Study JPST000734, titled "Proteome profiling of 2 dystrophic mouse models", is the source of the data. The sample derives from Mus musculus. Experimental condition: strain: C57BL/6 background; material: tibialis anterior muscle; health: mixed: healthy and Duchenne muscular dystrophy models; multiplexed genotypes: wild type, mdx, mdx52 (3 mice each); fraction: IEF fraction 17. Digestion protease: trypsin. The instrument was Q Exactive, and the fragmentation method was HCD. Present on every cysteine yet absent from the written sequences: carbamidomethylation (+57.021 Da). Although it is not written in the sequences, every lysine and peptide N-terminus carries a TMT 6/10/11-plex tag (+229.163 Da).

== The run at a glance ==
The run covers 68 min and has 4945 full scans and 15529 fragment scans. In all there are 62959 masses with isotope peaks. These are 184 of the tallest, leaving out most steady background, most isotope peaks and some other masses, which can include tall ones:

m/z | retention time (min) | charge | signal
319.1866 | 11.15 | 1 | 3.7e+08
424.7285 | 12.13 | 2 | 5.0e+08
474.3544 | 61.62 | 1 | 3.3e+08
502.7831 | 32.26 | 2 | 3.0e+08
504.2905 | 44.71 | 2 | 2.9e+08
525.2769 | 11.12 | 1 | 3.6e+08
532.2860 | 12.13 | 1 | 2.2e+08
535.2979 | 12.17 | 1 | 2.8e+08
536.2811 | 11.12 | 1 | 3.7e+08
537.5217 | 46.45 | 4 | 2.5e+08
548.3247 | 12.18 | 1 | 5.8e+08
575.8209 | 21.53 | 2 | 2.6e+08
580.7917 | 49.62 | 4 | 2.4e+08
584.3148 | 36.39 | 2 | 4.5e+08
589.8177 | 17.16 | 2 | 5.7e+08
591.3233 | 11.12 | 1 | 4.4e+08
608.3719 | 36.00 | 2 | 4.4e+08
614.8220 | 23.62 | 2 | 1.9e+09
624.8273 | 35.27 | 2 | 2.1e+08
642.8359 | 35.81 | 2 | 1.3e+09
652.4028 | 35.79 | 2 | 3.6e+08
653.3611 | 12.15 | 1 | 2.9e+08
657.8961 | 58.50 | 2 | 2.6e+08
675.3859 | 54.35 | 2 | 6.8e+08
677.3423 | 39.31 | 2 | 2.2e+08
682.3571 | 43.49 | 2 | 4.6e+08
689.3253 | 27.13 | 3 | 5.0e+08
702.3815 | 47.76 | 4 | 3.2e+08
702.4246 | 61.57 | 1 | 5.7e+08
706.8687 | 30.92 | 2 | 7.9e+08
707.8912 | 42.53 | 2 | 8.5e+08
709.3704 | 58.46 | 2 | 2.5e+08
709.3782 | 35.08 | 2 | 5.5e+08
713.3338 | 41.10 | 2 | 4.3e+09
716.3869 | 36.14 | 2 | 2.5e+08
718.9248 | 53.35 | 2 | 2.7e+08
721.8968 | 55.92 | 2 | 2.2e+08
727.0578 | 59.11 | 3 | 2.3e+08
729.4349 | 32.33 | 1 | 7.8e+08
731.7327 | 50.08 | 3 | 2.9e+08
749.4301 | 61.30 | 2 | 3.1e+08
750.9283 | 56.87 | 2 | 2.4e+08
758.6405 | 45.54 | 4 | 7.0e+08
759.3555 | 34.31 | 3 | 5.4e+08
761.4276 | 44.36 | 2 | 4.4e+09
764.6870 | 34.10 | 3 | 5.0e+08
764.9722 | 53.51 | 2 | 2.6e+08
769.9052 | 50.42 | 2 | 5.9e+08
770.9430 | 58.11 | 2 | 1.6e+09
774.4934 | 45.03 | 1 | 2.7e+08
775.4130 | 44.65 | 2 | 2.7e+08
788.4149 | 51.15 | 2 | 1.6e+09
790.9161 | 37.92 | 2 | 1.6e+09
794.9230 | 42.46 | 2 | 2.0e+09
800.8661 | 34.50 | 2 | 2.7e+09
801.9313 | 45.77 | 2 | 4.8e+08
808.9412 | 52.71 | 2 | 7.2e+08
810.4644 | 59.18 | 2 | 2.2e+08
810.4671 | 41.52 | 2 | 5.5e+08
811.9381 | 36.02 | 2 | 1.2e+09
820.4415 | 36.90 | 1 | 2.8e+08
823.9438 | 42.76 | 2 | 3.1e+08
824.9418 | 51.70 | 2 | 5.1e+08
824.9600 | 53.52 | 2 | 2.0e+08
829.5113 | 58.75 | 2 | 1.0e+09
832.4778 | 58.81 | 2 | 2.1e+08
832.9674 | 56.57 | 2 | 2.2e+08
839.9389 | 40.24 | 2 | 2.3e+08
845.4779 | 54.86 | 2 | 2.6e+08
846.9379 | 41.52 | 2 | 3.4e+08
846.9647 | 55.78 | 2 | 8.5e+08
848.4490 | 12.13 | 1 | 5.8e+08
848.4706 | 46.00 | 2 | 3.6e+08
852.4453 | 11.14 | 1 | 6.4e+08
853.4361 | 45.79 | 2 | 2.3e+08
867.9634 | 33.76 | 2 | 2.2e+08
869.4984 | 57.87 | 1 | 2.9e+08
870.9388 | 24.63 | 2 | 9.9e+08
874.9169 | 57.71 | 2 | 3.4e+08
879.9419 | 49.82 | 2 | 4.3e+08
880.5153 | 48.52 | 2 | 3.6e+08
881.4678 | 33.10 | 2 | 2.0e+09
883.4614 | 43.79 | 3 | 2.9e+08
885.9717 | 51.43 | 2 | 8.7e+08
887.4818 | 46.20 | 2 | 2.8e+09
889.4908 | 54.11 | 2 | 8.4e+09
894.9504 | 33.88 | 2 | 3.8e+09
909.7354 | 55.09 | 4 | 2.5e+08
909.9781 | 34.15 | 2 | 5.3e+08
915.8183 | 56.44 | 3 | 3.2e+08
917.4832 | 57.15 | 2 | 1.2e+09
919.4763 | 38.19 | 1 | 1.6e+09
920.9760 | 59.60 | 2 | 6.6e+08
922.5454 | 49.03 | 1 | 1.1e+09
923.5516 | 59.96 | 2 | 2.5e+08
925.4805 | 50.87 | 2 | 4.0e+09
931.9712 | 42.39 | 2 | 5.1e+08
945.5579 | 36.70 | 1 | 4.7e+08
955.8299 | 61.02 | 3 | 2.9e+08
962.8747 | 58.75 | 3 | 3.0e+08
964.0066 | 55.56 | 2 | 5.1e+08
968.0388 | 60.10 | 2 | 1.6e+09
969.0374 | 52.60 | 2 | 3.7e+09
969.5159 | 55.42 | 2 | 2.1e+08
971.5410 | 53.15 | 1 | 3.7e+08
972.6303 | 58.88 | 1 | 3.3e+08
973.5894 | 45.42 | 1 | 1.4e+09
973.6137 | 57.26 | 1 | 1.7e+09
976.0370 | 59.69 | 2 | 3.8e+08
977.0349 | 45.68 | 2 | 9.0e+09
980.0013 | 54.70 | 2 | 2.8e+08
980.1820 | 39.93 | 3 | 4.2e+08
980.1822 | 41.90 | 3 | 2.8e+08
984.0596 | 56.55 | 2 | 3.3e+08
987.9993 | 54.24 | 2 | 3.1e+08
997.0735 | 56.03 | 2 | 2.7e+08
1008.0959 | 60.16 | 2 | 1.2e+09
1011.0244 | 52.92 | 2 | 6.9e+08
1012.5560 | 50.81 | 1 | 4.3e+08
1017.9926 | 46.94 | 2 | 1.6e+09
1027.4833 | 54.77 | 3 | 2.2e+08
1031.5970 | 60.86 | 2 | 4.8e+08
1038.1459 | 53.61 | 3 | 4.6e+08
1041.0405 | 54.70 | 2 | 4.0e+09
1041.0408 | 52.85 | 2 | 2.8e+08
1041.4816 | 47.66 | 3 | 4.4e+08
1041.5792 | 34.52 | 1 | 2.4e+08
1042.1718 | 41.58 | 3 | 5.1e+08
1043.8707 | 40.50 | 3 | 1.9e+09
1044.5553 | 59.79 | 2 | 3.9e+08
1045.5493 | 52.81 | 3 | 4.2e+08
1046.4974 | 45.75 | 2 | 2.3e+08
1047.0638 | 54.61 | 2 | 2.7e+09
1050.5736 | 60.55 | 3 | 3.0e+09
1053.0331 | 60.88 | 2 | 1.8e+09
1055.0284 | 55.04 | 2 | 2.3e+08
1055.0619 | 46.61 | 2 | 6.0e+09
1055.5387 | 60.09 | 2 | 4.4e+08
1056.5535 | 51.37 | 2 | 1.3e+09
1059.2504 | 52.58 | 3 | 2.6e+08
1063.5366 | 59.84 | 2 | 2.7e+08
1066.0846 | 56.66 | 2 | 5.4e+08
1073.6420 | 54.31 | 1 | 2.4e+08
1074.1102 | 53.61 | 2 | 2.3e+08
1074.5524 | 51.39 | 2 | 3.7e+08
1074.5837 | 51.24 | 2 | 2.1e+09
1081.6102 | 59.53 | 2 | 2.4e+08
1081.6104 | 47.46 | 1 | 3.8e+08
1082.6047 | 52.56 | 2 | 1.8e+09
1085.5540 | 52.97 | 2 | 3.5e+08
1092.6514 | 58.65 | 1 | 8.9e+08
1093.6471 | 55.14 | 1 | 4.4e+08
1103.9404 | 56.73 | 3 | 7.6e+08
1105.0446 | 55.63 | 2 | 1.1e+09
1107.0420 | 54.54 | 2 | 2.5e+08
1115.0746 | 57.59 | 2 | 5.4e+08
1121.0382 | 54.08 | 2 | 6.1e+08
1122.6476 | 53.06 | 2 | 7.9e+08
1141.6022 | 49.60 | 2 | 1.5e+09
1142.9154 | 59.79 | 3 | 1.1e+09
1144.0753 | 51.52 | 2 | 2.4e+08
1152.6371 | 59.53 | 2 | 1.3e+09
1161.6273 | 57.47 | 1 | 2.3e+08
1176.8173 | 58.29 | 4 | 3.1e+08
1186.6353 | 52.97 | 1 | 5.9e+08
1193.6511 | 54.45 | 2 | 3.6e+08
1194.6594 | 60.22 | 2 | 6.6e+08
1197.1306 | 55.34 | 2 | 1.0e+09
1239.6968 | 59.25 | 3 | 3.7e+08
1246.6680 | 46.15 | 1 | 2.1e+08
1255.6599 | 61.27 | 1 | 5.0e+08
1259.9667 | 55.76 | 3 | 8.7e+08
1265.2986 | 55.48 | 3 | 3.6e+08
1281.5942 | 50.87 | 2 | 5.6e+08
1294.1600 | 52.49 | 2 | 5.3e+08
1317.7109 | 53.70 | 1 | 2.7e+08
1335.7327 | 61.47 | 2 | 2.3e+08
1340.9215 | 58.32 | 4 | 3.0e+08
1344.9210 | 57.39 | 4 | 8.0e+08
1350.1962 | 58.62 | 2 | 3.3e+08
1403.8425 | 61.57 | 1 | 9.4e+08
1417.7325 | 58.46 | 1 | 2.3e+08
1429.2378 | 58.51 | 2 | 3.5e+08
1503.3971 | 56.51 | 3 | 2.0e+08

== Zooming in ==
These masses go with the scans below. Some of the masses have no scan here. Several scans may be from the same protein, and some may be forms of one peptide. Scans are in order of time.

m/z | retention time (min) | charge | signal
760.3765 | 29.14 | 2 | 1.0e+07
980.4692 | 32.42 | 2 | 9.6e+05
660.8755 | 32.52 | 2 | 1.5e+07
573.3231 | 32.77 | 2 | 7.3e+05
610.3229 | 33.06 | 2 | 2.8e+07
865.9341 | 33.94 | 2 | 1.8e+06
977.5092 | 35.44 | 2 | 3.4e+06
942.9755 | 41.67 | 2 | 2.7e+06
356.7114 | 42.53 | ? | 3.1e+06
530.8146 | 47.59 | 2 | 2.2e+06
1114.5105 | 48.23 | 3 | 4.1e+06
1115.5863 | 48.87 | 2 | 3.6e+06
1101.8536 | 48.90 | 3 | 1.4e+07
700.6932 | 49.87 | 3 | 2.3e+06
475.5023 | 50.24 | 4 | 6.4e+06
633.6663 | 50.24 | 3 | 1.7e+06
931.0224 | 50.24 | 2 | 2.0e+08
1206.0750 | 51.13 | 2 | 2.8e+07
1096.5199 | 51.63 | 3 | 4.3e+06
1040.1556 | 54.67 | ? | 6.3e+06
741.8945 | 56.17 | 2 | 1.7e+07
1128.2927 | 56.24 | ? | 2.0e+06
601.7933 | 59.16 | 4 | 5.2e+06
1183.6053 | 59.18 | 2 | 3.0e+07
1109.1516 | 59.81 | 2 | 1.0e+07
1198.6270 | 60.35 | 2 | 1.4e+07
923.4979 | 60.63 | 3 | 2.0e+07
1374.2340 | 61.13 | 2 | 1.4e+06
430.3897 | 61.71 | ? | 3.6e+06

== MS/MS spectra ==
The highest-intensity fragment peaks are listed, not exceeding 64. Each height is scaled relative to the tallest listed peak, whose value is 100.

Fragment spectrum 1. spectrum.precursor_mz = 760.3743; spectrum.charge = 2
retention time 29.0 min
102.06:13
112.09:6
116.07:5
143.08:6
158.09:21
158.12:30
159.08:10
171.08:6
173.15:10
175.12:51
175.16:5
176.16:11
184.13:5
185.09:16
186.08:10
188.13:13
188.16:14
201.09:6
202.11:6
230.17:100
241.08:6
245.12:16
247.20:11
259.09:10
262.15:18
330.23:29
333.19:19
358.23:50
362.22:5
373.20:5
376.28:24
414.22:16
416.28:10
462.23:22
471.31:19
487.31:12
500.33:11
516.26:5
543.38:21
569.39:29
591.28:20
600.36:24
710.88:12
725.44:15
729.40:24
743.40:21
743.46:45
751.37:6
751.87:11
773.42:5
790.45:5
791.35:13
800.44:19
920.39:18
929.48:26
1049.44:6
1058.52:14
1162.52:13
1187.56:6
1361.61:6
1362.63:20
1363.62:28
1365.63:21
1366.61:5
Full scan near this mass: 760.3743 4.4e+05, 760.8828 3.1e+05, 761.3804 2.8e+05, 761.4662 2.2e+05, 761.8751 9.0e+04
Call: QLEEAEEEASR
Confidence: firm
Protein: Myosin-14 (Myh14, Q6URW6)
Peak annotations:
ion	m/z
imm E	102.06
imm R-NH3	112.09
y1-NH3	158.09
internal AS	159.08
y1	175.12
internal EA	201.09
whole tag	230.17
internal EE-H2O	241.08
y2-NH3	245.12
internal EE	259.09
y2	262.15
a1	330.23
y3	333.19
b1	358.23
y4	462.23
b2	471.31
y5	591.28
b3	600.36
b4	729.40
prec-H2O(2+)	751.37
prec-NH3(2+)	751.87
y7	791.35
b5	800.44
y8	920.39
b6	929.48
y9	1049.44
b7	1058.52
y10	1162.52
b8	1187.56

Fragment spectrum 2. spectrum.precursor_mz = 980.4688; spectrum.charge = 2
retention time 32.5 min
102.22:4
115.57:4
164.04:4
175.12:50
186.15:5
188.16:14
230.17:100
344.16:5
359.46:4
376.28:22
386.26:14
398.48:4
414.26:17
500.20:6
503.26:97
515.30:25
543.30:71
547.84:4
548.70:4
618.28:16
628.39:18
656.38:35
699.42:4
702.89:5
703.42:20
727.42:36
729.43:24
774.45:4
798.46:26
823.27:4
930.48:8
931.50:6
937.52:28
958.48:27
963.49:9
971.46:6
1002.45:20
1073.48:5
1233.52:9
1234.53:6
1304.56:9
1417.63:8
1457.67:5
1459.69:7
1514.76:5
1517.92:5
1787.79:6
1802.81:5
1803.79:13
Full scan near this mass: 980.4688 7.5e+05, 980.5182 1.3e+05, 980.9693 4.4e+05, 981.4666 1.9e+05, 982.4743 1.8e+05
Call: PSEIAACPASEDAAGER
Confidence: firm
Protein: Transforming, acidic coiled-coil containing protein 2 (Tacc2, E9Q8T1)
Peak annotations:
ion	m/z
y1	175.12
whole tag	230.17
y3-NH3	344.16
a2	386.26
b2	414.26
internal PASED	500.20
y5	503.26
a3	515.30
b3	543.30
y6	618.28
a4	628.39
b4	656.38
a5	699.42
b5	727.42
b6	798.46
b7	958.48
prec-H2O(2+)	971.46
y10	1002.45
y12	1233.52
y13	1304.56
y14	1417.63
b12	1457.67

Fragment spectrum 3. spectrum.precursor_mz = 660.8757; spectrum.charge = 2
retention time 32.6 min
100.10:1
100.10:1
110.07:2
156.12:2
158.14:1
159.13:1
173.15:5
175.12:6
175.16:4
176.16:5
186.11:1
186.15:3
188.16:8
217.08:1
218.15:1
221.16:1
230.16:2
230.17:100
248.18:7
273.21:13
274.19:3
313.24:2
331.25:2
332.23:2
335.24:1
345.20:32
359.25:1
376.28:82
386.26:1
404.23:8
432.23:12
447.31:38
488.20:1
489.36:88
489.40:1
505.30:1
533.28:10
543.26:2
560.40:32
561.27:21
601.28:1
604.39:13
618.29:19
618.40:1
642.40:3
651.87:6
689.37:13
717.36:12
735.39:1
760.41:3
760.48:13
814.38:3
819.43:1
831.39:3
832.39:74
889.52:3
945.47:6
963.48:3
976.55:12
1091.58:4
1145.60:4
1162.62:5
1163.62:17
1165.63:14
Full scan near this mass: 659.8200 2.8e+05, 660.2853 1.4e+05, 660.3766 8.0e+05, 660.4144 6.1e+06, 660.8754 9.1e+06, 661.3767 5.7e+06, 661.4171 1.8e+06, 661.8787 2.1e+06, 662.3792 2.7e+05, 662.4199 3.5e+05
Call: DSEGVDIK
Confidence: firm
Protein: Band 4.1-like protein 2 (Epb41l2, O70318)
Peak annotations:
ion	m/z
internal SE	217.08
whole tag	230.17
b1	345.20
y1-NH3	359.25
y1	376.28
a2	404.23
b2	432.23
y2	489.36
a3	533.28
b3-H2O	543.26
b3	561.27
y3	604.39
b4	618.29
prec-H2O(2+)	651.87
a5	689.37
b5	717.36
y5	760.48
b6-H2O	814.38
b6	832.39
y6	889.52
b7	945.47
y7	976.55

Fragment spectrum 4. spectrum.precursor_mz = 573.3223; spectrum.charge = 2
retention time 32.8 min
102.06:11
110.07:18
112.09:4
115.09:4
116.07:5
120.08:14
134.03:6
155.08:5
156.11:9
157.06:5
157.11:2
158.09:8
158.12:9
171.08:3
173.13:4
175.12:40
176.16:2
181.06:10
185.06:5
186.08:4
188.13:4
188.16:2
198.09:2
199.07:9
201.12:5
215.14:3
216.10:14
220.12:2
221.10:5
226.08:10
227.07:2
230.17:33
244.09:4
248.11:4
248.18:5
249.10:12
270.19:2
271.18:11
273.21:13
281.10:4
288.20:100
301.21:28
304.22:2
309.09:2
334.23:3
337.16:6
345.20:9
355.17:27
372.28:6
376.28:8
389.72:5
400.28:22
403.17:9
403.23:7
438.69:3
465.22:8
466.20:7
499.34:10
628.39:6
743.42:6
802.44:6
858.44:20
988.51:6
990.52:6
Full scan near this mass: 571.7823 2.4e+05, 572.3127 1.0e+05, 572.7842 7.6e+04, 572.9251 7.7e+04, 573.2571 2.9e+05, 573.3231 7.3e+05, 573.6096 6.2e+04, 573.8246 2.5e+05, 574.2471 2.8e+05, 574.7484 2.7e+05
Call: AVVEDDLR
Confidence: firm
Protein: Arf-GAP with GTPase, ANK repeat and PH domain-containing protein 3 (Agap3, Q8VHH5)
Peak annotations:
ion	m/z
imm E	102.06
imm R-NH3	112.09
y1-H2O	157.11
y1-NH3	158.09
y1	175.12
whole tag	230.17
y2-H2O	270.19
y2-NH3	271.18
a1	273.21
y2	288.20
b1	301.21
a2	372.28
b2	400.28
y3	403.23
b3	499.34
b4	628.39
b5	743.42
b6	858.44

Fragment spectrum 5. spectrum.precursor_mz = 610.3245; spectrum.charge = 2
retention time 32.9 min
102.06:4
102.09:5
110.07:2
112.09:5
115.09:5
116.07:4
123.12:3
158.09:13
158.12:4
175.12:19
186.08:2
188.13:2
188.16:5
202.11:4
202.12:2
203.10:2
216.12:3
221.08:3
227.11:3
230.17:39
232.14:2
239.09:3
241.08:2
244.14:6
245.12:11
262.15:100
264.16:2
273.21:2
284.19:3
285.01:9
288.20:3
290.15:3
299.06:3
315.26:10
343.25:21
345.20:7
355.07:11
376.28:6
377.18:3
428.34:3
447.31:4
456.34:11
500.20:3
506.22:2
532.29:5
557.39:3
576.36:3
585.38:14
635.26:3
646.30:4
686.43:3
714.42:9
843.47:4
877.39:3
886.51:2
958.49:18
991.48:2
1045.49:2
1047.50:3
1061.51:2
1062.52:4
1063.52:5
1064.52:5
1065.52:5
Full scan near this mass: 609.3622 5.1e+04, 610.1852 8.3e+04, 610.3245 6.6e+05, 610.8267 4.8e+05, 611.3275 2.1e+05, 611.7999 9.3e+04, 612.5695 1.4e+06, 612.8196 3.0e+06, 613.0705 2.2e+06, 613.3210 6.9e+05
Call: LLEEEDSR
Confidence: firm
Protein: Coiled-coil domain-containing protein 124 (Ccdc124, Q9D8X2)
Peak annotations:
ion	m/z
imm E	102.06
imm R-NH3	112.09
y1-NH3	158.09
y1	175.12
whole tag	230.17
y2-H2O	244.14
y2-NH3	245.12
y2	262.15
a1	315.26
b1	343.25
y3	377.18
a2	428.34
b2	456.34
y4	506.22
a3	557.39
b3	585.38
y5	635.26
a4	686.43
b4	714.42
b5	843.47
y7	877.39
b6	958.49

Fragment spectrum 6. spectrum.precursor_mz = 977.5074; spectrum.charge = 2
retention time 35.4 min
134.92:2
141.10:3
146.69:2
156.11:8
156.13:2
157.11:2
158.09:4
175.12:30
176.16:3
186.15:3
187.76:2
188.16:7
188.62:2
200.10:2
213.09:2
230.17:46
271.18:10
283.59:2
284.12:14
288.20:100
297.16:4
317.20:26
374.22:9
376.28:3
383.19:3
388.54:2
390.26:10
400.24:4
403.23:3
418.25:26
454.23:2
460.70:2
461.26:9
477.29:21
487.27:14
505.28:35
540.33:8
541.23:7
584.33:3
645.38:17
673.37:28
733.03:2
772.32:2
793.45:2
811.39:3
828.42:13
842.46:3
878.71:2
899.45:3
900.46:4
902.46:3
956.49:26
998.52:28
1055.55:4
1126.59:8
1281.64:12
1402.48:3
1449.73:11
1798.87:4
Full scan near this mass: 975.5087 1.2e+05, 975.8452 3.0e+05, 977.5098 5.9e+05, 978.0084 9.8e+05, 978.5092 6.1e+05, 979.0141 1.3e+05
Call: STSPAPADVAPAQEDLR
Confidence: firm
Protein: Ras GTPase-activating protein-binding protein 1 (G3bp1, P97855)
Peak annotations:
ion	m/z
y1-H2O	157.11
y1-NH3	158.09
y1	175.12
internal AQ	200.10
whole tag	230.17
y2-NH3	271.18
internal PAD	284.12
y2	288.20
internal PAQ	297.16
b1	317.20
internal PADV	383.19
a2	390.26
b2-H2O	400.24
y3	403.23
b2	418.25
internal PADVA	454.23
a3	477.29
b3-H2O	487.27
b3	505.28
internal PAQED	541.23
b4-H2O	584.33
a5	645.38
b5	673.37
y7-NH3	811.39
y7	828.42
y8	899.45
b8	956.49
y9	998.52
b9	1055.55
b10	1126.59
y12	1281.64
y14	1449.73

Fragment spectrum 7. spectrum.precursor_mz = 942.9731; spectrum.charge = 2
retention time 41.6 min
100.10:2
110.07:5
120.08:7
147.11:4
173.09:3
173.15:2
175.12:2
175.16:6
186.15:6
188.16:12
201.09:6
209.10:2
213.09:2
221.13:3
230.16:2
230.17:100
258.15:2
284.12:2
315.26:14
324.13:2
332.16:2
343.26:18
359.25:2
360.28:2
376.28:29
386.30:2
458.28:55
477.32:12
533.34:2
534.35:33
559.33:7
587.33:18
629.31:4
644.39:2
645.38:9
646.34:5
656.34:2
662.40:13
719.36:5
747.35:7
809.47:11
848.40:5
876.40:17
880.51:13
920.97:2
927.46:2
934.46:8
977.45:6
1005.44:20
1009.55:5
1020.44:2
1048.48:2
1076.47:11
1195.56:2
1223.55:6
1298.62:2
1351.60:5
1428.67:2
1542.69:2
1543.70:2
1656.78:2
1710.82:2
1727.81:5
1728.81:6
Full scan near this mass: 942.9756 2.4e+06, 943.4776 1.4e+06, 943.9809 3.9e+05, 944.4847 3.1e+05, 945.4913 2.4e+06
Call: LDECEEAFQGTK
Confidence: firm
Protein: Proteasome activator complex subunit 3 (Psme3, P61290)
Peak annotations:
ion	m/z
imm F	120.08
internal EA-CO	173.09
internal EA	201.09
whole tag	230.17
a1	315.26
b1	343.26
y1-NH3	359.25
y1	376.28
b2	458.28
y2	477.32
y3	534.35
a3	559.33
b3	587.33
y4-H2O	644.39
y4-NH3	645.38
y4	662.40
a4	719.36
b4	747.35
y5	809.47
a5	848.40
b5	876.40
y6	880.51
prec-NH3(2+)	934.46
a6	977.45
b6	1005.44
y7	1009.55
a7	1048.48
b7	1076.47
a8	1195.56
b8	1223.55
y9	1298.62
b9	1351.60
y11	1542.69
y11 13C	1543.70

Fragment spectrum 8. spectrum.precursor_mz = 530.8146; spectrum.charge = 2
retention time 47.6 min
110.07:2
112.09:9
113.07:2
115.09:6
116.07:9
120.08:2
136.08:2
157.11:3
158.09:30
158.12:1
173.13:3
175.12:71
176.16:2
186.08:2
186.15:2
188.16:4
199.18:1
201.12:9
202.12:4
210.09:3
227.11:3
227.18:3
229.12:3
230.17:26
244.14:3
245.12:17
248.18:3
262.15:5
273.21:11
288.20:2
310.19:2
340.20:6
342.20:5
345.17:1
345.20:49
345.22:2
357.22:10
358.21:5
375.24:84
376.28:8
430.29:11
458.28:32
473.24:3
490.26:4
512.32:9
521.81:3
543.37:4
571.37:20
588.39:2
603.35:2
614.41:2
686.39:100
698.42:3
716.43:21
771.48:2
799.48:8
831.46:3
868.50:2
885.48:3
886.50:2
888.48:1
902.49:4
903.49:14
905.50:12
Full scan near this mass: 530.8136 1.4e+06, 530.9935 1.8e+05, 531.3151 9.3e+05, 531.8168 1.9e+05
Call: DLLDLSR
Confidence: firm
Protein: Histone-lysine N-methyltransferase 2D (Kmt2d, Q6PDK2)
Peak annotations:
ion	m/z
imm R-NH3	112.09
y1-H2O	157.11
y1-NH3	158.09
internal LS-CO	173.13
y1	175.12
internal LL-CO	199.18
internal LS	201.12
internal LL	227.18
internal LD	229.12
whole tag	230.17
y2-H2O	244.14
y2-NH3	245.12
y2	262.15
internal LLD	342.20
b1	345.20
y3-H2O	357.22
y3-NH3	358.21
y3	375.24
a2	430.29
b2	458.28
y4-NH3	473.24
y4	490.26
prec-H2O(2+)	521.81
a3	543.37
b3	571.37
y5	603.35
b4	686.39
y6-H2O	698.42
y6	716.43
a5	771.48
b5	799.48
b6-H2O	868.50

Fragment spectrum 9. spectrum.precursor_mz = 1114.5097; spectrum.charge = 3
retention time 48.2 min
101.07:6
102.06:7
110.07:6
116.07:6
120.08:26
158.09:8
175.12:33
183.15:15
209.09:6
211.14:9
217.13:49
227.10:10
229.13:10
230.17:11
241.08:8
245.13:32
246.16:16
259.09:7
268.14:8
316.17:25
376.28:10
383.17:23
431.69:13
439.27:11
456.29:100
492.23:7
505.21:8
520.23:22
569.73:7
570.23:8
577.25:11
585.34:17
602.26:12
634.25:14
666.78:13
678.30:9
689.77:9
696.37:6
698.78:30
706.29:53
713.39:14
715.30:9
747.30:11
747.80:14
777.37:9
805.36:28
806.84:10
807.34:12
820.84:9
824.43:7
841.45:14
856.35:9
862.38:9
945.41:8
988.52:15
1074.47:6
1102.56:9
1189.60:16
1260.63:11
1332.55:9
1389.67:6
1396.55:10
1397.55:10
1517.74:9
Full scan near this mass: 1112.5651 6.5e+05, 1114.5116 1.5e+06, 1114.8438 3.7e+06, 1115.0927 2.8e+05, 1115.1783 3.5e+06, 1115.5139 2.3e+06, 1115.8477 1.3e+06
Call: DHGEVGM(ox)EEEPFALGAEASNFQQEPIAR + a potassium ion in place of a proton (+37.956 Da) (site open)
Confidence: good
Protein: Synaptopodin (Synpo, Q8CC35)
Peak annotations:
ion	m/z
imm Q	101.07
imm E	102.06
imm H	110.07
imm F	120.08
y1-NH3	158.09
y1	175.12
internal PI-CO	183.15
internal EP-H2O	209.09
internal PI	211.14
internal PF-CO	217.13
internal EP	227.10
y2-NH3	229.13
whole tag	230.17
internal EE-H2O	241.08
internal PF	245.13
y2	246.16
internal EE	259.09
internal PFA	316.17
b6(2+)	431.69
y4-NH3	439.27
y4	456.29
b7(2+)	505.21
b8(2+)	569.73
b8(2+) 13C	570.23
y5	585.34
b9(2+)	634.25
b10-H2O(2+)	689.77
y6-NH3	696.37
b10(2+)	698.78
y6	713.39
b11(2+)	747.30
b11(2+) 13C	747.80
b5	805.36
b12(2+)	820.84
y7-NH3	824.43
y7	841.45
b13(2+)	856.35
b6	862.38
y8	988.52
y9	1102.56
y10	1189.60
y11	1260.63
y12	1389.67
b10	1396.55
b10 13C	1397.55
y14	1517.74

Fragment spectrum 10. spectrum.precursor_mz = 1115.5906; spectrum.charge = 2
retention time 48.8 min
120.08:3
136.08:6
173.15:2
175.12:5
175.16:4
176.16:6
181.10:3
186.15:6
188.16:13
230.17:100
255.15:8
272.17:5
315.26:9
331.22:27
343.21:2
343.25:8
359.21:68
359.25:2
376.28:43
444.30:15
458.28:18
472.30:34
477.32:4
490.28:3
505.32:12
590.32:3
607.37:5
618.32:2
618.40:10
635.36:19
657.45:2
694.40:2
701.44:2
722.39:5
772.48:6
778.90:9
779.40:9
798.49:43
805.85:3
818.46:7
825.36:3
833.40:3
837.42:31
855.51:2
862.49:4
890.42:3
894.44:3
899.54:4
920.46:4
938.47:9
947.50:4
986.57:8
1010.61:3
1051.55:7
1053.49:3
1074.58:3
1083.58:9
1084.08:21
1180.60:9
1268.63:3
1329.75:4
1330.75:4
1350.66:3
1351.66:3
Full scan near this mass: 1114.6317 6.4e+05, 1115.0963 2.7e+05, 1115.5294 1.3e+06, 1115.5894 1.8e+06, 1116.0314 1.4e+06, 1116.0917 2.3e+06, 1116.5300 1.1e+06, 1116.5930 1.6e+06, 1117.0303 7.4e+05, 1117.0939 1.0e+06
Call: EIYSDTLESTPM(ox)LEK
Confidence: good
Protein: Inositol polyphosphate-5-phosphatase A (Inpp5a, Q7TNC9)
Peak annotations:
ion	m/z
imm Y	136.08
whole tag	230.17
a1	331.22
b1	359.21
y1-NH3	359.25
y1	376.28
a2	444.30
b2	472.30
y2	505.32
a3	607.37
y3	618.40
b3	635.36
a4	694.40
y4-CH4SO	701.44
b4	722.39
y5-CH4SO	798.49
b5	837.42
y5	862.49
y6-CH4SO	899.54
b6-H2O	920.46
b6	938.47
y7-CH4SO	986.57
b7	1051.55
prec-CH4SO(2+)	1083.58
prec-CH4SO(2+) 13C	1084.08
b8	1180.60
y10-CH4SO	1329.75
y10-CH4SO 13C	1330.75
b10-H2O	1350.66
b10-H2O 13C	1351.66
Apparently also in the isolation window: LDCSQGYTEENTIFAPR, 2+, precursor 1115.54. Ions: y1 175.12, y2 272.17, y3 343.21, b2 458.28, y4 490.28, b3 618.32, y7 818.46, b5 833.40, b6 890.42, y8 947.50, b7 1053.49

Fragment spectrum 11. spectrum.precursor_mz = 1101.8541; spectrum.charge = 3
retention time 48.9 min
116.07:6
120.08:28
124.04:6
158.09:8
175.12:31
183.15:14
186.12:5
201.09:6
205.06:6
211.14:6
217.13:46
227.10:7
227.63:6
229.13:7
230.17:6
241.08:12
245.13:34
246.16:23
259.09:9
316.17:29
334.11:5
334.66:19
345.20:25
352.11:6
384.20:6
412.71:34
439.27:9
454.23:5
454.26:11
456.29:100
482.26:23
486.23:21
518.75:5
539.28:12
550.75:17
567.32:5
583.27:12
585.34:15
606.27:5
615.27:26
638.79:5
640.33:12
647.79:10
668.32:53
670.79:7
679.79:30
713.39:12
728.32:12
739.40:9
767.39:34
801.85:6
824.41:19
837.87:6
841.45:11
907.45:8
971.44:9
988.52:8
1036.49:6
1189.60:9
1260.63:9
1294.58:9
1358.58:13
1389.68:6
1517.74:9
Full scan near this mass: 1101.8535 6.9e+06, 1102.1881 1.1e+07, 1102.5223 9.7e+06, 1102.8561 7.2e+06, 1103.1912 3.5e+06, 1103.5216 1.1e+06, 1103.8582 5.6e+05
Against scan 9, the neutral mass is about 37.97 Da lighter. Recurring here: scan 9's y5, y6, y7, y8, y10, y11, y12 and y14. Moved by the same mass, divided by the ion's charge: that scan's b5 to 767.39, b6 to 824.41, b6(2+) to 412.71, b7(2+) to 486.23, b8(2+) to 550.75.
Call: DHGEVGM(ox)EEEPFALGAEASNFQQEPIAR
Confidence: firm
Protein: Synaptopodin (Synpo, Q8CC35)
Peak annotations:
ion	m/z
imm F	120.08
y1-NH3	158.09
y1	175.12
internal PI-CO	183.15
internal AE	201.09
internal GM(ox)	205.06
internal PI	211.14
internal PF-CO	217.13
internal EP	227.10
y2-NH3	229.13
whole tag	230.17
internal EE-H2O	241.08
internal PF	245.13
y2	246.16
internal EE	259.09
internal PFA	316.17
internal GM(ox)E	334.11
b4(2+)	334.66
b1	345.20
b5(2+)	384.20
b6(2+)	412.71
y4-NH3	439.27
a2	454.26
y4	456.29
b2	482.26
b7(2+)	486.23
b3	539.28
b8(2+)	550.75
y5-H2O	567.32
y5	585.34
b9-H2O(2+)	606.27
b9(2+)	615.27
a4	640.33
b4	668.32
b10-H2O(2+)	670.79
b10(2+)	679.79
y6	713.39
b11(2+)	728.32
a5	739.40
b5	767.39
b12(2+)	801.85
b6	824.41
y7	841.45
b7-CH4SO	907.45
b7	971.44
y8	988.52
b8-CH4SO	1036.49
y10	1189.60
y11	1260.63
b10-CH4SO	1294.58
b10	1358.58
y12	1389.68
y14	1517.74

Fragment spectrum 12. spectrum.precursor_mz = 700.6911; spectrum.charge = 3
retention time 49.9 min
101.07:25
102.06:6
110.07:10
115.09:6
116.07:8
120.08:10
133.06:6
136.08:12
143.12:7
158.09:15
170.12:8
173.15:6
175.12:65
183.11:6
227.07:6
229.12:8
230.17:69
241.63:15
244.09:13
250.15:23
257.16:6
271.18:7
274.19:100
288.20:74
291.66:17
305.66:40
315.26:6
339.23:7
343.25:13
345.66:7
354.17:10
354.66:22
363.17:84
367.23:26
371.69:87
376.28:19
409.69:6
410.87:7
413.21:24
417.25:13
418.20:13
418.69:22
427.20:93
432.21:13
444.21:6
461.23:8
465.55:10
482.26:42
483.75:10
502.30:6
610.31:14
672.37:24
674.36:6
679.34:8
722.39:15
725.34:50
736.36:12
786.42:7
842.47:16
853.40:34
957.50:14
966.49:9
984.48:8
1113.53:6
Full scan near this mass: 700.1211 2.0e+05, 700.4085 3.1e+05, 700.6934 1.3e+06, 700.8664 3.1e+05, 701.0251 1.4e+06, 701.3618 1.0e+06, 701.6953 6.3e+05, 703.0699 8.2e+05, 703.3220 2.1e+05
Call: HDQDQLLDGISM(ox)LDVR
Confidence: firm
Protein: TRPM8 channel-associated factor 2 (Tcaf2, Q921K8)
Peak annotations:
ion	m/z
imm Q	101.07
imm H	110.07
y1-NH3	158.09
y1	175.12
internal LD	229.12
whole tag	230.17
b2(2+)	241.63
internal DQ	244.09
y2-NH3	257.16
y2	274.19
b3(2+)	305.66
a1	339.23
b4-H2O(2+)	354.17
b4-NH3(2+)	354.66
b4(2+)	363.17
b1	367.23
b5-H2O(2+)	418.20
b5-NH3(2+)	418.69
b5(2+)	427.20
b2	482.26
b6(2+)	483.75
y4	502.30
b3	610.31
y6-CH4SO	672.37
b4	725.34
y6	736.36
y8-CH4SO	842.47
b5	853.40
y9-CH4SO	957.50
b6	966.49
Apparently also in the isolation window: LYTDFDEIR, 2+, precursor 700.87. Ions: y2 288.20, y3 417.25, y5 679.34, b4 722.39, b6 984.48, b7 1113.53

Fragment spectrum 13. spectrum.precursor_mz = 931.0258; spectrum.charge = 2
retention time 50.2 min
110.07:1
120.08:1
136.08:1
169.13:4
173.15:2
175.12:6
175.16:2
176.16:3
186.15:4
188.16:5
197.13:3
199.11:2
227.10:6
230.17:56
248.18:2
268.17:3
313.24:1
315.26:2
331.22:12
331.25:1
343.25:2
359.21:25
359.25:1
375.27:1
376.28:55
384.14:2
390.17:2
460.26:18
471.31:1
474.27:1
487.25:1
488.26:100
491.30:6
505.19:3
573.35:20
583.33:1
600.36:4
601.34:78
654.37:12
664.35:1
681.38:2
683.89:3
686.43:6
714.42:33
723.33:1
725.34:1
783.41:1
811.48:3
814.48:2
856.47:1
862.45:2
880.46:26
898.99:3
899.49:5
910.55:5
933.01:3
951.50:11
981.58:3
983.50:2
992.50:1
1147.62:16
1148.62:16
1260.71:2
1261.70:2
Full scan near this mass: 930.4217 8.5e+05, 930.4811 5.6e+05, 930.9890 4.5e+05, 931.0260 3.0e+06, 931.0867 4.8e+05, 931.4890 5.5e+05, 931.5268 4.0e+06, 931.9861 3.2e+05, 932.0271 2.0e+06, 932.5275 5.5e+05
Call: EEIIPVAPEYDK
Confidence: firm
Protein: Medium-chain specific acyl-CoA dehydrogenase, mitochondrial (Acadm, P45952)
Peak annotations:
ion	m/z
imm Y	136.08
internal PV-CO	169.13
internal PV	197.13
internal PE-CO	199.11
internal PE	227.10
whole tag	230.17
internal PVA	268.17
a1	331.22
b1	359.21
y1-NH3	359.25
y1	376.28
internal PEY	390.17
a2	460.26
y2-NH3	474.27
b2	488.26
y2	491.30
internal PEYD	505.19
a3	573.35
b3-H2O	583.33
b3	601.34
y3	654.37
a4	686.43
b4	714.42
y4	783.41
b5	811.48
y5-H2O	862.45
y5	880.46
b6	910.55
y6	951.50
b7	981.58
y8	1147.62
y8 13C	1148.62
y9	1260.71
y9 13C	1261.70

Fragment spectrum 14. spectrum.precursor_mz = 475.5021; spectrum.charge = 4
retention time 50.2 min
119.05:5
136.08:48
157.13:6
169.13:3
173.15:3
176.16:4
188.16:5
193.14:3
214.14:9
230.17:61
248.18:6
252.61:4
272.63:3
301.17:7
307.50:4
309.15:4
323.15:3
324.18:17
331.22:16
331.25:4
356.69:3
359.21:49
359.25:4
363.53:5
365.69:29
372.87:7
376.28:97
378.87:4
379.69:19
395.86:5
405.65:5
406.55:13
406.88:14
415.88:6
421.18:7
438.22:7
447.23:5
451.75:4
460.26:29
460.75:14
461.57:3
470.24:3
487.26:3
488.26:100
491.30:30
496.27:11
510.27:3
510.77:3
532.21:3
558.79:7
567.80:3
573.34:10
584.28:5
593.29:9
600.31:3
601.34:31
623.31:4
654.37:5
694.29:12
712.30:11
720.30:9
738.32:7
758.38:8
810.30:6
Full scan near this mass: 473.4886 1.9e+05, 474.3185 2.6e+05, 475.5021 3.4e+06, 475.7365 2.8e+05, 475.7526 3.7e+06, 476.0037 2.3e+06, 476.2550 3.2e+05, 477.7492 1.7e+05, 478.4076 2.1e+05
Relative to scan 13, this peptide measures about 37.94 Da heavier. Recurring here: that scan's b1, b2, b3, y1, y2 and y3.
Call: EEIIPVAPEYDK and a calcium ion in place of two protons (+37.947 Da), position not fixed by the fragments
Confidence: good
Protein: Medium-chain specific acyl-CoA dehydrogenase, mitochondrial (Acadm, P45952)
Peak annotations:
ion	m/z
imm Y	136.08
whole tag	230.17
a1	331.22
b1	359.21
y1-NH3	359.25
y1	376.28
a2	460.26
b2-H2O	470.24
b2	488.26
y2	491.30
internal PVAPE(ca)	532.21
a3	573.34
y8-H2O(2+)	584.28
y8(2+)	593.29
b3	601.34
y3	654.37

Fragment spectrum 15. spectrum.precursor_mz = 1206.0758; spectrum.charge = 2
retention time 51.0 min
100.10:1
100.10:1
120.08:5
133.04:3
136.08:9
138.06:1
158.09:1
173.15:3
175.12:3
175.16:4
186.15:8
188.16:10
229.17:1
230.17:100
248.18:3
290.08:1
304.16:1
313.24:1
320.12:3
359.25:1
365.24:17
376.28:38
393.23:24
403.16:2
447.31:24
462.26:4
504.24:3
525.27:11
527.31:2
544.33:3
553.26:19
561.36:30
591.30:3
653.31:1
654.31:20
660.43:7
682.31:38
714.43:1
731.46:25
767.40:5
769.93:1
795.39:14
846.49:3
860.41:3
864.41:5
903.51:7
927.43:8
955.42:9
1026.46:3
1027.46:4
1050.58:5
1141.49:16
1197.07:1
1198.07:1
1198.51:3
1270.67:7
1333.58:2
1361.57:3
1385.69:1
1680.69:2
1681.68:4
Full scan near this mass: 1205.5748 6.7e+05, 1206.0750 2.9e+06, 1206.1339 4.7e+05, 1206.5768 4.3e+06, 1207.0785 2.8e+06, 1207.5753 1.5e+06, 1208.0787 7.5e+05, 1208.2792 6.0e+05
Call: YCELCADGYFGDAVNAK
Confidence: firm
Protein: Laminin subunit alpha-2 (Lama2, Q60675)
Peak annotations:
ion	m/z
imm F	120.08
imm C(cam)	133.04
imm Y	136.08
whole tag	230.17
internal CE	290.08
internal FGD	320.12
y1-NH3	359.25
a1	365.24
y1	376.28
b1	393.23
internal CEL	403.16
y2	447.31
a2	525.27
y3-NH3	544.33
b2	553.26
y3	561.36
a3	654.31
y4	660.43
b3	682.31
y5-NH3	714.43
y5	731.46
a4	767.40
b4	795.39
y6	846.49
y7	903.51
a5	927.43
b5	955.42
b6	1026.46
b6 13C	1027.46
y8	1050.58
b7	1141.49
prec-H2O(2+)	1197.07
b8	1198.51
y10	1270.67
a9	1333.58
b9	1361.57
y11	1385.69
b12	1680.69
b12 13C	1681.68

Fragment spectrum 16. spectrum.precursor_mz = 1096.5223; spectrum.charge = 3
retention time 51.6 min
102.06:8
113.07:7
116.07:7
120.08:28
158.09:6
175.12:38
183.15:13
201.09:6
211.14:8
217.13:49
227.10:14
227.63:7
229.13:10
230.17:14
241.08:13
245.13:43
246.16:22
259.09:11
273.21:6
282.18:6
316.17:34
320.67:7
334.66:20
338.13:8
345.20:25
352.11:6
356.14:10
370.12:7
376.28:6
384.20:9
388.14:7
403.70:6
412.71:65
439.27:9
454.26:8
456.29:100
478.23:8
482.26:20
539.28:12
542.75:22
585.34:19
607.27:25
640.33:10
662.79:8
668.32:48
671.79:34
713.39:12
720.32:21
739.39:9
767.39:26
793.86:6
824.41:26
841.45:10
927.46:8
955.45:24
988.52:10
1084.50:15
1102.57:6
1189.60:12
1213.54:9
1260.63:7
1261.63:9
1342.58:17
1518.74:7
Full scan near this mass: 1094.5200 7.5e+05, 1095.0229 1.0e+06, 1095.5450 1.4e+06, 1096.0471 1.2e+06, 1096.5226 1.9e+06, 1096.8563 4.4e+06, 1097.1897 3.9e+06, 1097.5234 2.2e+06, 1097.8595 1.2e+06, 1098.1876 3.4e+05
Against scan 11, the neutral mass is about 16.00 Da lighter. The peaks in common include scan 11's y2, y4, y5, y6, y7, y8, y10 and y11. Shifted by that mass, divided by the ion's charge: that scan's b7 to 955.45, b7(2+) to 478.23, b8(2+) to 542.75, b9(2+) to 607.27, b10 to 1342.58.
Call: DHGEVGMEEEPFALGAEASNFQQEPIAR
Confidence: firm
Protein: Synaptopodin (Synpo, Q8CC35)
Peak annotations:
ion	m/z
imm E	102.06
imm F	120.08
y1-NH3	158.09
y1	175.12
internal PI-CO	183.15
internal AE	201.09
internal PI	211.14
internal PF-CO	217.13
internal EP	227.10
y2-NH3	229.13
whole tag	230.17
internal EE-H2O	241.08
internal PF	245.13
y2	246.16
internal EE	259.09
internal PIA	282.18
internal PFA	316.17
b4(2+)	334.66
internal EEP-H2O	338.13
b1	345.20
internal EEP	356.14
internal EEE-H2O	370.12
b5(2+)	384.20
internal EEE	388.14
b6-H2O(2+)	403.70
b6(2+)	412.71
y4-NH3	439.27
a2	454.26
y4	456.29
b7(2+)	478.23
b2	482.26
b3	539.28
b8(2+)	542.75
y5	585.34
b9(2+)	607.27
a4	640.33
b10-H2O(2+)	662.79
b4	668.32
b10(2+)	671.79
y6	713.39
b11(2+)	720.32
a5	739.39
b5	767.39
b12(2+)	793.86
b6	824.41
y7	841.45
a7	927.46
b7	955.45
y8	988.52
b8	1084.50
y9	1102.57
y10	1189.60
b9	1213.54
y11	1260.63
y11 13C	1261.63
b10	1342.58

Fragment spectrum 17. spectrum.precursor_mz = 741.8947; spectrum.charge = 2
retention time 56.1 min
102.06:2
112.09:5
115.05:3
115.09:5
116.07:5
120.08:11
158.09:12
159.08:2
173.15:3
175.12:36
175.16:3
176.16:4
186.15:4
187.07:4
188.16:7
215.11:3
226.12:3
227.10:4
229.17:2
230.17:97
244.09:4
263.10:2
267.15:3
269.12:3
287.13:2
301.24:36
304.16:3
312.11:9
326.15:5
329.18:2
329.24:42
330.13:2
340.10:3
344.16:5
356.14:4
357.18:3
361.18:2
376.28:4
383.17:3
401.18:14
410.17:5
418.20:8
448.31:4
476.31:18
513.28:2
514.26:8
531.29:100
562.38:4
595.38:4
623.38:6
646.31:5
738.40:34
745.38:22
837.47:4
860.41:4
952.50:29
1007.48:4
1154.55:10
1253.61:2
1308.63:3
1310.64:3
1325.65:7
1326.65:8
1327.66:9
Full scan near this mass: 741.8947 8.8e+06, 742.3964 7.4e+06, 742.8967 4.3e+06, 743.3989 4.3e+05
Call: VFFDVDIGGER
Confidence: firm
Protein: Peptidyl-prolyl cis-trans isomerase D (Ppid, Q9CR16)
Peak annotations:
ion	m/z
imm E	102.06
imm R-NH3	112.09
internal GG	115.05
imm F	120.08
y1-NH3	158.09
internal GE-CO	159.08
y1	175.12
internal GE	187.07
whole tag	230.17
internal GGE	244.09
internal FD	263.10
y2-NH3	287.13
a1	301.24
y2	304.16
b1	329.24
internal DVD	330.13
y3-NH3	344.16
internal IGGE	357.18
y3	361.18
y4-NH3	401.18
internal FFD	410.17
y4	418.20
a2	448.31
b2	476.31
y5-H2O	513.28
y5-NH3	514.26
y5	531.29
a3	595.38
b3	623.38
y6	646.31
b4	738.40
y7	745.38
b5	837.47
y8	860.41
b6	952.50
y9	1007.48
y10	1154.55

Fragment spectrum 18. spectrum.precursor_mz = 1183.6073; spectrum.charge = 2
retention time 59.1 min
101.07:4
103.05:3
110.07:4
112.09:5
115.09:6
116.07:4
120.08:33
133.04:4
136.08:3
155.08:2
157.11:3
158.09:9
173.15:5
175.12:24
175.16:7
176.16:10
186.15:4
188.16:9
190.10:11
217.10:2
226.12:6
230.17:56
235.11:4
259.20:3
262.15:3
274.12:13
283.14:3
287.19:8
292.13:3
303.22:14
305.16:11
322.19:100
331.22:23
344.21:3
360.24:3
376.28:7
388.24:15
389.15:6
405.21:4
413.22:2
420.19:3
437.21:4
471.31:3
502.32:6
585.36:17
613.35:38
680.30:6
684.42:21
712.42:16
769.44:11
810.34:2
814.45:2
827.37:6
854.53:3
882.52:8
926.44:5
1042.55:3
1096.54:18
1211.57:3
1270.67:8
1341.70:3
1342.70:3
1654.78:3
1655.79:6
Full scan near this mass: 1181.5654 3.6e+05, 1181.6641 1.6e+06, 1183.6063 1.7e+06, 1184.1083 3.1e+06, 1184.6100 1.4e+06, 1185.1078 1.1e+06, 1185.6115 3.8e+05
Call: TGPQVGLCLDAVVFGGEDFR
Confidence: firm
Protein: Citramalyl-CoA lyase, mitochondrial (Clybl, Q8R4N0)
Peak annotations:
ion	m/z
imm Q	101.07
imm R-NH3	112.09
imm F	120.08
imm C(cam)	133.04
internal GP	155.08
y1-H2O	157.11
y1-NH3	158.09
y1	175.12
internal PQ	226.12
whole tag	230.17
internal GPQ	283.14
a1	303.22
y2-NH3	305.16
y2	322.19
b1	331.22
a2	360.24
b2	388.24
internal CLD	389.15
y3-NH3	420.19
y3	437.21
a4	585.36
b4	613.35
y6	680.30
a5	684.42
b5	712.42
b6	769.44
y7-NH3	810.34
y7	827.37
a7	854.53
b7	882.52
y8	926.44
b8	1042.55
y10	1096.54
y11	1211.57
b10	1270.67
b11	1341.70
b11 13C	1342.70
y15	1654.78
y15 13C	1655.79

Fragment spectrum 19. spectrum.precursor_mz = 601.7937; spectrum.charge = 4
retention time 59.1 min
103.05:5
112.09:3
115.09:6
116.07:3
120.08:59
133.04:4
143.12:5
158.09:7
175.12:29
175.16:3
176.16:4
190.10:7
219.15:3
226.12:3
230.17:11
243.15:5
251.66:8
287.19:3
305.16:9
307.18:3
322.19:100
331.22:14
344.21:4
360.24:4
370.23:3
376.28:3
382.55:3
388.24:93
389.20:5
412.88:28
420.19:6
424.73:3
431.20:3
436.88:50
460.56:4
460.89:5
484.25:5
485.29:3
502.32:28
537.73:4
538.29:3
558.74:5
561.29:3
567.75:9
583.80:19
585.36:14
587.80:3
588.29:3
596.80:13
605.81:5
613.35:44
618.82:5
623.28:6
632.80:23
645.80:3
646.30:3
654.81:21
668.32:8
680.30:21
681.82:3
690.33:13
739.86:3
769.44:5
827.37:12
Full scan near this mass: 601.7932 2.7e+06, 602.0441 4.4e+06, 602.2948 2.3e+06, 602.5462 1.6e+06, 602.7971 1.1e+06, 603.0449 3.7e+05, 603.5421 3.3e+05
Relative to scan 18, the neutral mass is about 37.95 Da heavier. Recurring here: that scan's b1, b2, b4, b6, y1, y2, y6 and y7.
Call: TGPQVGLCLDAVVFGGEDFR and a calcium ion in place of two protons (+37.947 Da), position not fixed by the fragments
Confidence: good
Protein: Citramalyl-CoA lyase, mitochondrial (Clybl, Q8R4N0)
Peak annotations:
ion	m/z
imm R-NH3	112.09
imm F	120.08
imm C(cam)	133.04
y1-NH3	158.09
y1	175.12
internal PQ	226.12
whole tag	230.17
y2-NH3	305.16
y2	322.19
b1	331.22
a2	360.24
b2-H2O	370.23
b2	388.24
y3-NH3	420.19
b3	485.29
a4	585.36
b4	613.35
y5	623.28
y6	680.30
b6	769.44
y7	827.37

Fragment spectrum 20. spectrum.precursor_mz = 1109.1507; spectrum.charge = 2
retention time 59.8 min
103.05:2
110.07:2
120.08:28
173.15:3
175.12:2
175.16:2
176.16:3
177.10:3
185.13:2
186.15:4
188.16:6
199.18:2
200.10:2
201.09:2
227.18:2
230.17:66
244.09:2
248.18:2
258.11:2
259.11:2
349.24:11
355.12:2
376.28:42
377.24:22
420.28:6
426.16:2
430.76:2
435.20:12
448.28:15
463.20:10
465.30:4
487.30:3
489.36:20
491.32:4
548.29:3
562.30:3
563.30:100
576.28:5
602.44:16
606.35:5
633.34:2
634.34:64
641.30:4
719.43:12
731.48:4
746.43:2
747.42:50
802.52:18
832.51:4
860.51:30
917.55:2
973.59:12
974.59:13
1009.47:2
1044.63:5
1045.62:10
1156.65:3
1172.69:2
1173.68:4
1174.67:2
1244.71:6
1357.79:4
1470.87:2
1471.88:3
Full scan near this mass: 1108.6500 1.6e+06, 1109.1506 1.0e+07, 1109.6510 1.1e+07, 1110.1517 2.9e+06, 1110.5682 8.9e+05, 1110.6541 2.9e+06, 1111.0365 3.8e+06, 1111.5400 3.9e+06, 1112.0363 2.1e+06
Call: FADAIILAQAGDAELLK
Confidence: firm
Protein: Protein transport protein Sec31B (Sec31b, Q3TZ89)
Peak annotations:
ion	m/z
imm F	120.08
internal AI	185.13
internal II-CO	199.18
internal AQ	200.10
internal AE	201.09
internal II	227.18
whole tag	230.17
internal AGD	244.09
internal ADA	258.11
a1	349.24
y1	376.28
b1	377.24
a2	420.28
b2	448.28
y2	489.36
b3	563.30
y3	602.44
a4	606.35
b4	634.34
a5	719.43
y4	731.48
b5	747.42
y5	802.52
a6	832.51
b6	860.51
y6	917.55
b7	973.59
b7 13C	974.59
b8	1044.63
y8	1045.62
y9-NH3	1156.65
b9	1172.69
y9	1173.68
y10	1244.71
y11	1357.79
y12	1470.87
y12 13C	1471.88

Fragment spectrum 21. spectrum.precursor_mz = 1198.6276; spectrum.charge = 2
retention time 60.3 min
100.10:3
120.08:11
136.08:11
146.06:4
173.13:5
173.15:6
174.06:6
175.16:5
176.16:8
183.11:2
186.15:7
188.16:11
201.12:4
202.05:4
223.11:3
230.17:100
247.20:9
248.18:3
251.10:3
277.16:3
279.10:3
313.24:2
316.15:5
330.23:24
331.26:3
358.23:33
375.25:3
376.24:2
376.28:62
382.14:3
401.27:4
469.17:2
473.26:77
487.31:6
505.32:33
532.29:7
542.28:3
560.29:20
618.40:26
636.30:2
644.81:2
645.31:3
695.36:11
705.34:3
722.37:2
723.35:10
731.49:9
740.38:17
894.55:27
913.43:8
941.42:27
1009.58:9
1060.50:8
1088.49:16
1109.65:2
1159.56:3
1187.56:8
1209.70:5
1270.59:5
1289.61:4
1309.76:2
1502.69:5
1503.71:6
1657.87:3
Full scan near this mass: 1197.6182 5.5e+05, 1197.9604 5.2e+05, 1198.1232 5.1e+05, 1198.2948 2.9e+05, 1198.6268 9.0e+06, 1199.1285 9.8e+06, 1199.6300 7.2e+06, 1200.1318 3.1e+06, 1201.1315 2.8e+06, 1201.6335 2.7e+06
Call: QDSYW(diox)FVTVDYLLEK
Confidence: good
Protein: Adenosine 5'-monophosphoramidase HINT3 (Hint3, Q9CPS6)
Peak annotations:
ion	m/z
imm F	120.08
imm Y	136.08
internal VT-CO	173.13
internal VT-H2O	183.11
internal VT	201.12
internal SY-CO	223.11
whole tag	230.17
internal SY	251.10
internal YL	277.16
internal DY	279.10
internal TVD	316.15
a1	330.23
b1	358.23
y1	376.28
internal YW(diox)	382.14
internal SYW(diox)	469.17
b2	473.26
y2-H2O	487.31
y2	505.32
a3	532.29
b3-H2O	542.28
b3	560.29
y3	618.40
a4	695.36
b4-H2O	705.34
b4	723.35
y4	731.49
y5	894.55
a5	913.43
b5	941.42
y6	1009.58
a6	1060.50
b6	1088.49
a7	1159.56
b7	1187.56
y8	1209.70
b8-H2O	1270.59
b10	1502.69
b10 13C	1503.71

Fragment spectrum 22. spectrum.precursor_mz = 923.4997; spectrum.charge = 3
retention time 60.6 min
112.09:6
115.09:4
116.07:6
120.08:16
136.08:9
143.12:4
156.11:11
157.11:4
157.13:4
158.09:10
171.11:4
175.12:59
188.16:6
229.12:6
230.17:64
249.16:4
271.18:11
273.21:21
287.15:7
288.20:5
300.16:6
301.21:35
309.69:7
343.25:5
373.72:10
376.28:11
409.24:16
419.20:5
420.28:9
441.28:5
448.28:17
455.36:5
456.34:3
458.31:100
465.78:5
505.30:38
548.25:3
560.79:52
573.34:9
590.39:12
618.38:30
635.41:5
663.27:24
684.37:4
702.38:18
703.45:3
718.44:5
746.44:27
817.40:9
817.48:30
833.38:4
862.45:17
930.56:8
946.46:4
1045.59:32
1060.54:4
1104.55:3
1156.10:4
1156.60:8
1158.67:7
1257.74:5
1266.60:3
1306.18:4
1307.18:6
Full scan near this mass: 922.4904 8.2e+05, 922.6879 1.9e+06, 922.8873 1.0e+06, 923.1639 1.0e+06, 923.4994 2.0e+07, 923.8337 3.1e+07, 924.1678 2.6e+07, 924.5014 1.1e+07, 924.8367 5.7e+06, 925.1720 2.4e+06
Call: AFGLQAIDLVYIDFRDEDGLLR
Confidence: firm
Protein: Citramalyl-CoA lyase, mitochondrial (Clybl, Q8R4N0)
Peak annotations:
ion	m/z
imm R-NH3	112.09
imm F	120.08
imm Y	136.08
internal GL-CO	143.12
y1-H2O	157.11
y1-NH3	158.09
internal GL	171.11
y1	175.12
internal ID	229.12
whole tag	230.17
y2-NH3	271.18
a1	273.21
y2	288.20
internal AID	300.16
b1	301.21
internal DFR	419.20
a2	420.28
y4-NH3	441.28
b2	448.28
y4	458.31
b3	505.30
internal FRDE	548.25
y9(2+)	560.79
y5	573.34
a4	590.39
b4	618.38
y6-H2O	684.37
y6	702.38
a5	718.44
b5	746.44
y7	817.40
b6	817.48
y14(2+)	862.45
b7	930.56
b8	1045.59
b18(2+)	1156.10
b18(2+) 13C	1156.60
b9	1158.67
b10	1257.74

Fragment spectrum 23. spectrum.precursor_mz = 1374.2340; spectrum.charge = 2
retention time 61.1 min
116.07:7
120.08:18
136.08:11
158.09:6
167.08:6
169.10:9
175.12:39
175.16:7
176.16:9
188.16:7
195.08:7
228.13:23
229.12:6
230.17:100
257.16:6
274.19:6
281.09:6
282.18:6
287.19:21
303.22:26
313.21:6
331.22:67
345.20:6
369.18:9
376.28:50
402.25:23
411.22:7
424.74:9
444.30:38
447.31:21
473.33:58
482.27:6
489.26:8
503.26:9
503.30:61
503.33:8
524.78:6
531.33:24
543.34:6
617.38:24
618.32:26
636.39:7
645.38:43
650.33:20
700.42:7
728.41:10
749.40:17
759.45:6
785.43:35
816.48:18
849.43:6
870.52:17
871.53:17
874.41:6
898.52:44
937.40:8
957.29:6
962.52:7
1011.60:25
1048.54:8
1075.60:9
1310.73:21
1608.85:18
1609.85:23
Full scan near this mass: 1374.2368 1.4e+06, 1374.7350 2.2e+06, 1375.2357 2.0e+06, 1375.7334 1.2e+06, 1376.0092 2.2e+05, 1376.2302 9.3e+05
Call: TLSNM(ox)GILPALEVILGM(ox)DDTQVR
Confidence: firm
Protein: Serine/threonine-protein phosphatase 4 regulatory subunit 3A (Ppp4r3a, Q6P2K6)
Peak annotations:
ion	m/z
y1-NH3	158.09
y1	175.12
whole tag	230.17
y2-NH3	257.16
y2	274.19
internal LPA	282.18
a1	303.22
b1	331.22
y3	402.25
internal PALE	411.22
b2	444.30
y4	503.30
b3	531.33
a4	617.38
y5	618.32
b4	645.38
b5-CH4SO	728.41
b6-CH4SO	785.43
b6	849.43
b7-CH4SO	898.52
y8	937.40
b7	962.52
b8-CH4SO	1011.60
b8	1075.60
y15-CH4SO	1608.85
y15-CH4SO 13C	1609.85

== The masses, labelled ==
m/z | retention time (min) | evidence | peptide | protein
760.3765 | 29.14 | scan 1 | QLEEAEEEASR | Myh14
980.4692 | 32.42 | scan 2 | PSEIAACPASEDAAGER | Tacc2
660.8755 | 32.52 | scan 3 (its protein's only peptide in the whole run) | DSEGVDIK | Epb41l2 (rests on one peptide)
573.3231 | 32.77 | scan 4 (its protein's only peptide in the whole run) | AVVEDDLR | Agap3 (rests on one peptide)
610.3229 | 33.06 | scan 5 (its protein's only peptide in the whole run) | LLEEEDSR | Ccdc124 (rests on one peptide)
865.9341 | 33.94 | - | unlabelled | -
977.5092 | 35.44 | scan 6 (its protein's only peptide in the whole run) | STSPAPADVAPAQEDLR | G3bp1 (rests on one peptide)
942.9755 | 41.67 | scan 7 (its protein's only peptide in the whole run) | LDECEEAFQGTK | Psme3 (rests on one peptide)
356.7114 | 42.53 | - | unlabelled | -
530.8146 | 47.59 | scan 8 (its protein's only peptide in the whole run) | DLLDLSR | Kmt2d (rests on one peptide)
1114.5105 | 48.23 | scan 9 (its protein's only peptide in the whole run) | DHGEVGM(ox)EEEPFALGAEASNFQQEPIAR, carrying a potassium ion in place of a proton (+37.956 Da) at an undetermined site | Synpo (rests on one peptide)
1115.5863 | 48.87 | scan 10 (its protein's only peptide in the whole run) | EIYSDTLESTPM(ox)LEK | Inpp5a (rests on one peptide)
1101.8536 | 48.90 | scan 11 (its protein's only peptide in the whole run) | DHGEVGM(ox)EEEPFALGAEASNFQQEPIAR | Synpo (rests on one peptide)
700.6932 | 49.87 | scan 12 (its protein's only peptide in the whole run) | HDQDQLLDGISM(ox)LDVR | Tcaf2 (rests on one peptide)
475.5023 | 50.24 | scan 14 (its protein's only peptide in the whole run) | EEIIPVAPEYDK, carrying a calcium ion in place of two protons (+37.947 Da) at an undetermined site | Acadm (rests on one peptide)
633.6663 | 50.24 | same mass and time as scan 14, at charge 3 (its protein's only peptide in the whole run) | EEIIPVAPEYDK + a calcium ion in place of two protons (+37.947 Da) (site open) | Acadm (rests on one peptide)
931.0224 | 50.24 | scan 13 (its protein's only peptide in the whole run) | EEIIPVAPEYDK | Acadm (rests on one peptide)
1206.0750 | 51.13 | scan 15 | YCELCADGYFGDAVNAK | Lama2
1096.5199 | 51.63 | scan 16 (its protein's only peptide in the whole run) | DHGEVGMEEEPFALGAEASNFQQEPIAR | Synpo (rests on one peptide)
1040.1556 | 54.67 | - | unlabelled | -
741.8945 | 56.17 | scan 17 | VFFDVDIGGER | Ppid
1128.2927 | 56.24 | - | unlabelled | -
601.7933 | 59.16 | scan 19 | TGPQVGLCLDAVVFGGEDFR plus a calcium ion in place of two protons (+37.947 Da), site not determined | Clybl
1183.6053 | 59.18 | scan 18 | TGPQVGLCLDAVVFGGEDFR | Clybl
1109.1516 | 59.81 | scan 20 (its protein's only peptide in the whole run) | FADAIILAQAGDAELLK | Sec31b (rests on one peptide)
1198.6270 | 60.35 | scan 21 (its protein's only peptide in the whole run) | QDSYW(diox)FVTVDYLLEK | Hint3 (rests on one peptide)
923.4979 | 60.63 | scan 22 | AFGLQAIDLVYIDFRDEDGLLR | Clybl
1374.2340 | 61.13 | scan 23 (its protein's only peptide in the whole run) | TLSNM(ox)GILPALEVILGM(ox)DDTQVR | Ppp4r3a (rests on one peptide)
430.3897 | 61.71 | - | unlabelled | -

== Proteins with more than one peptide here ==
- Scans 18, 19 and 22: 2 peptides of Citramalyl-CoA lyase, mitochondrial (Clybl, Q8R4N0). These scans cover residues 187-206 and 233-254 of its 338 residues.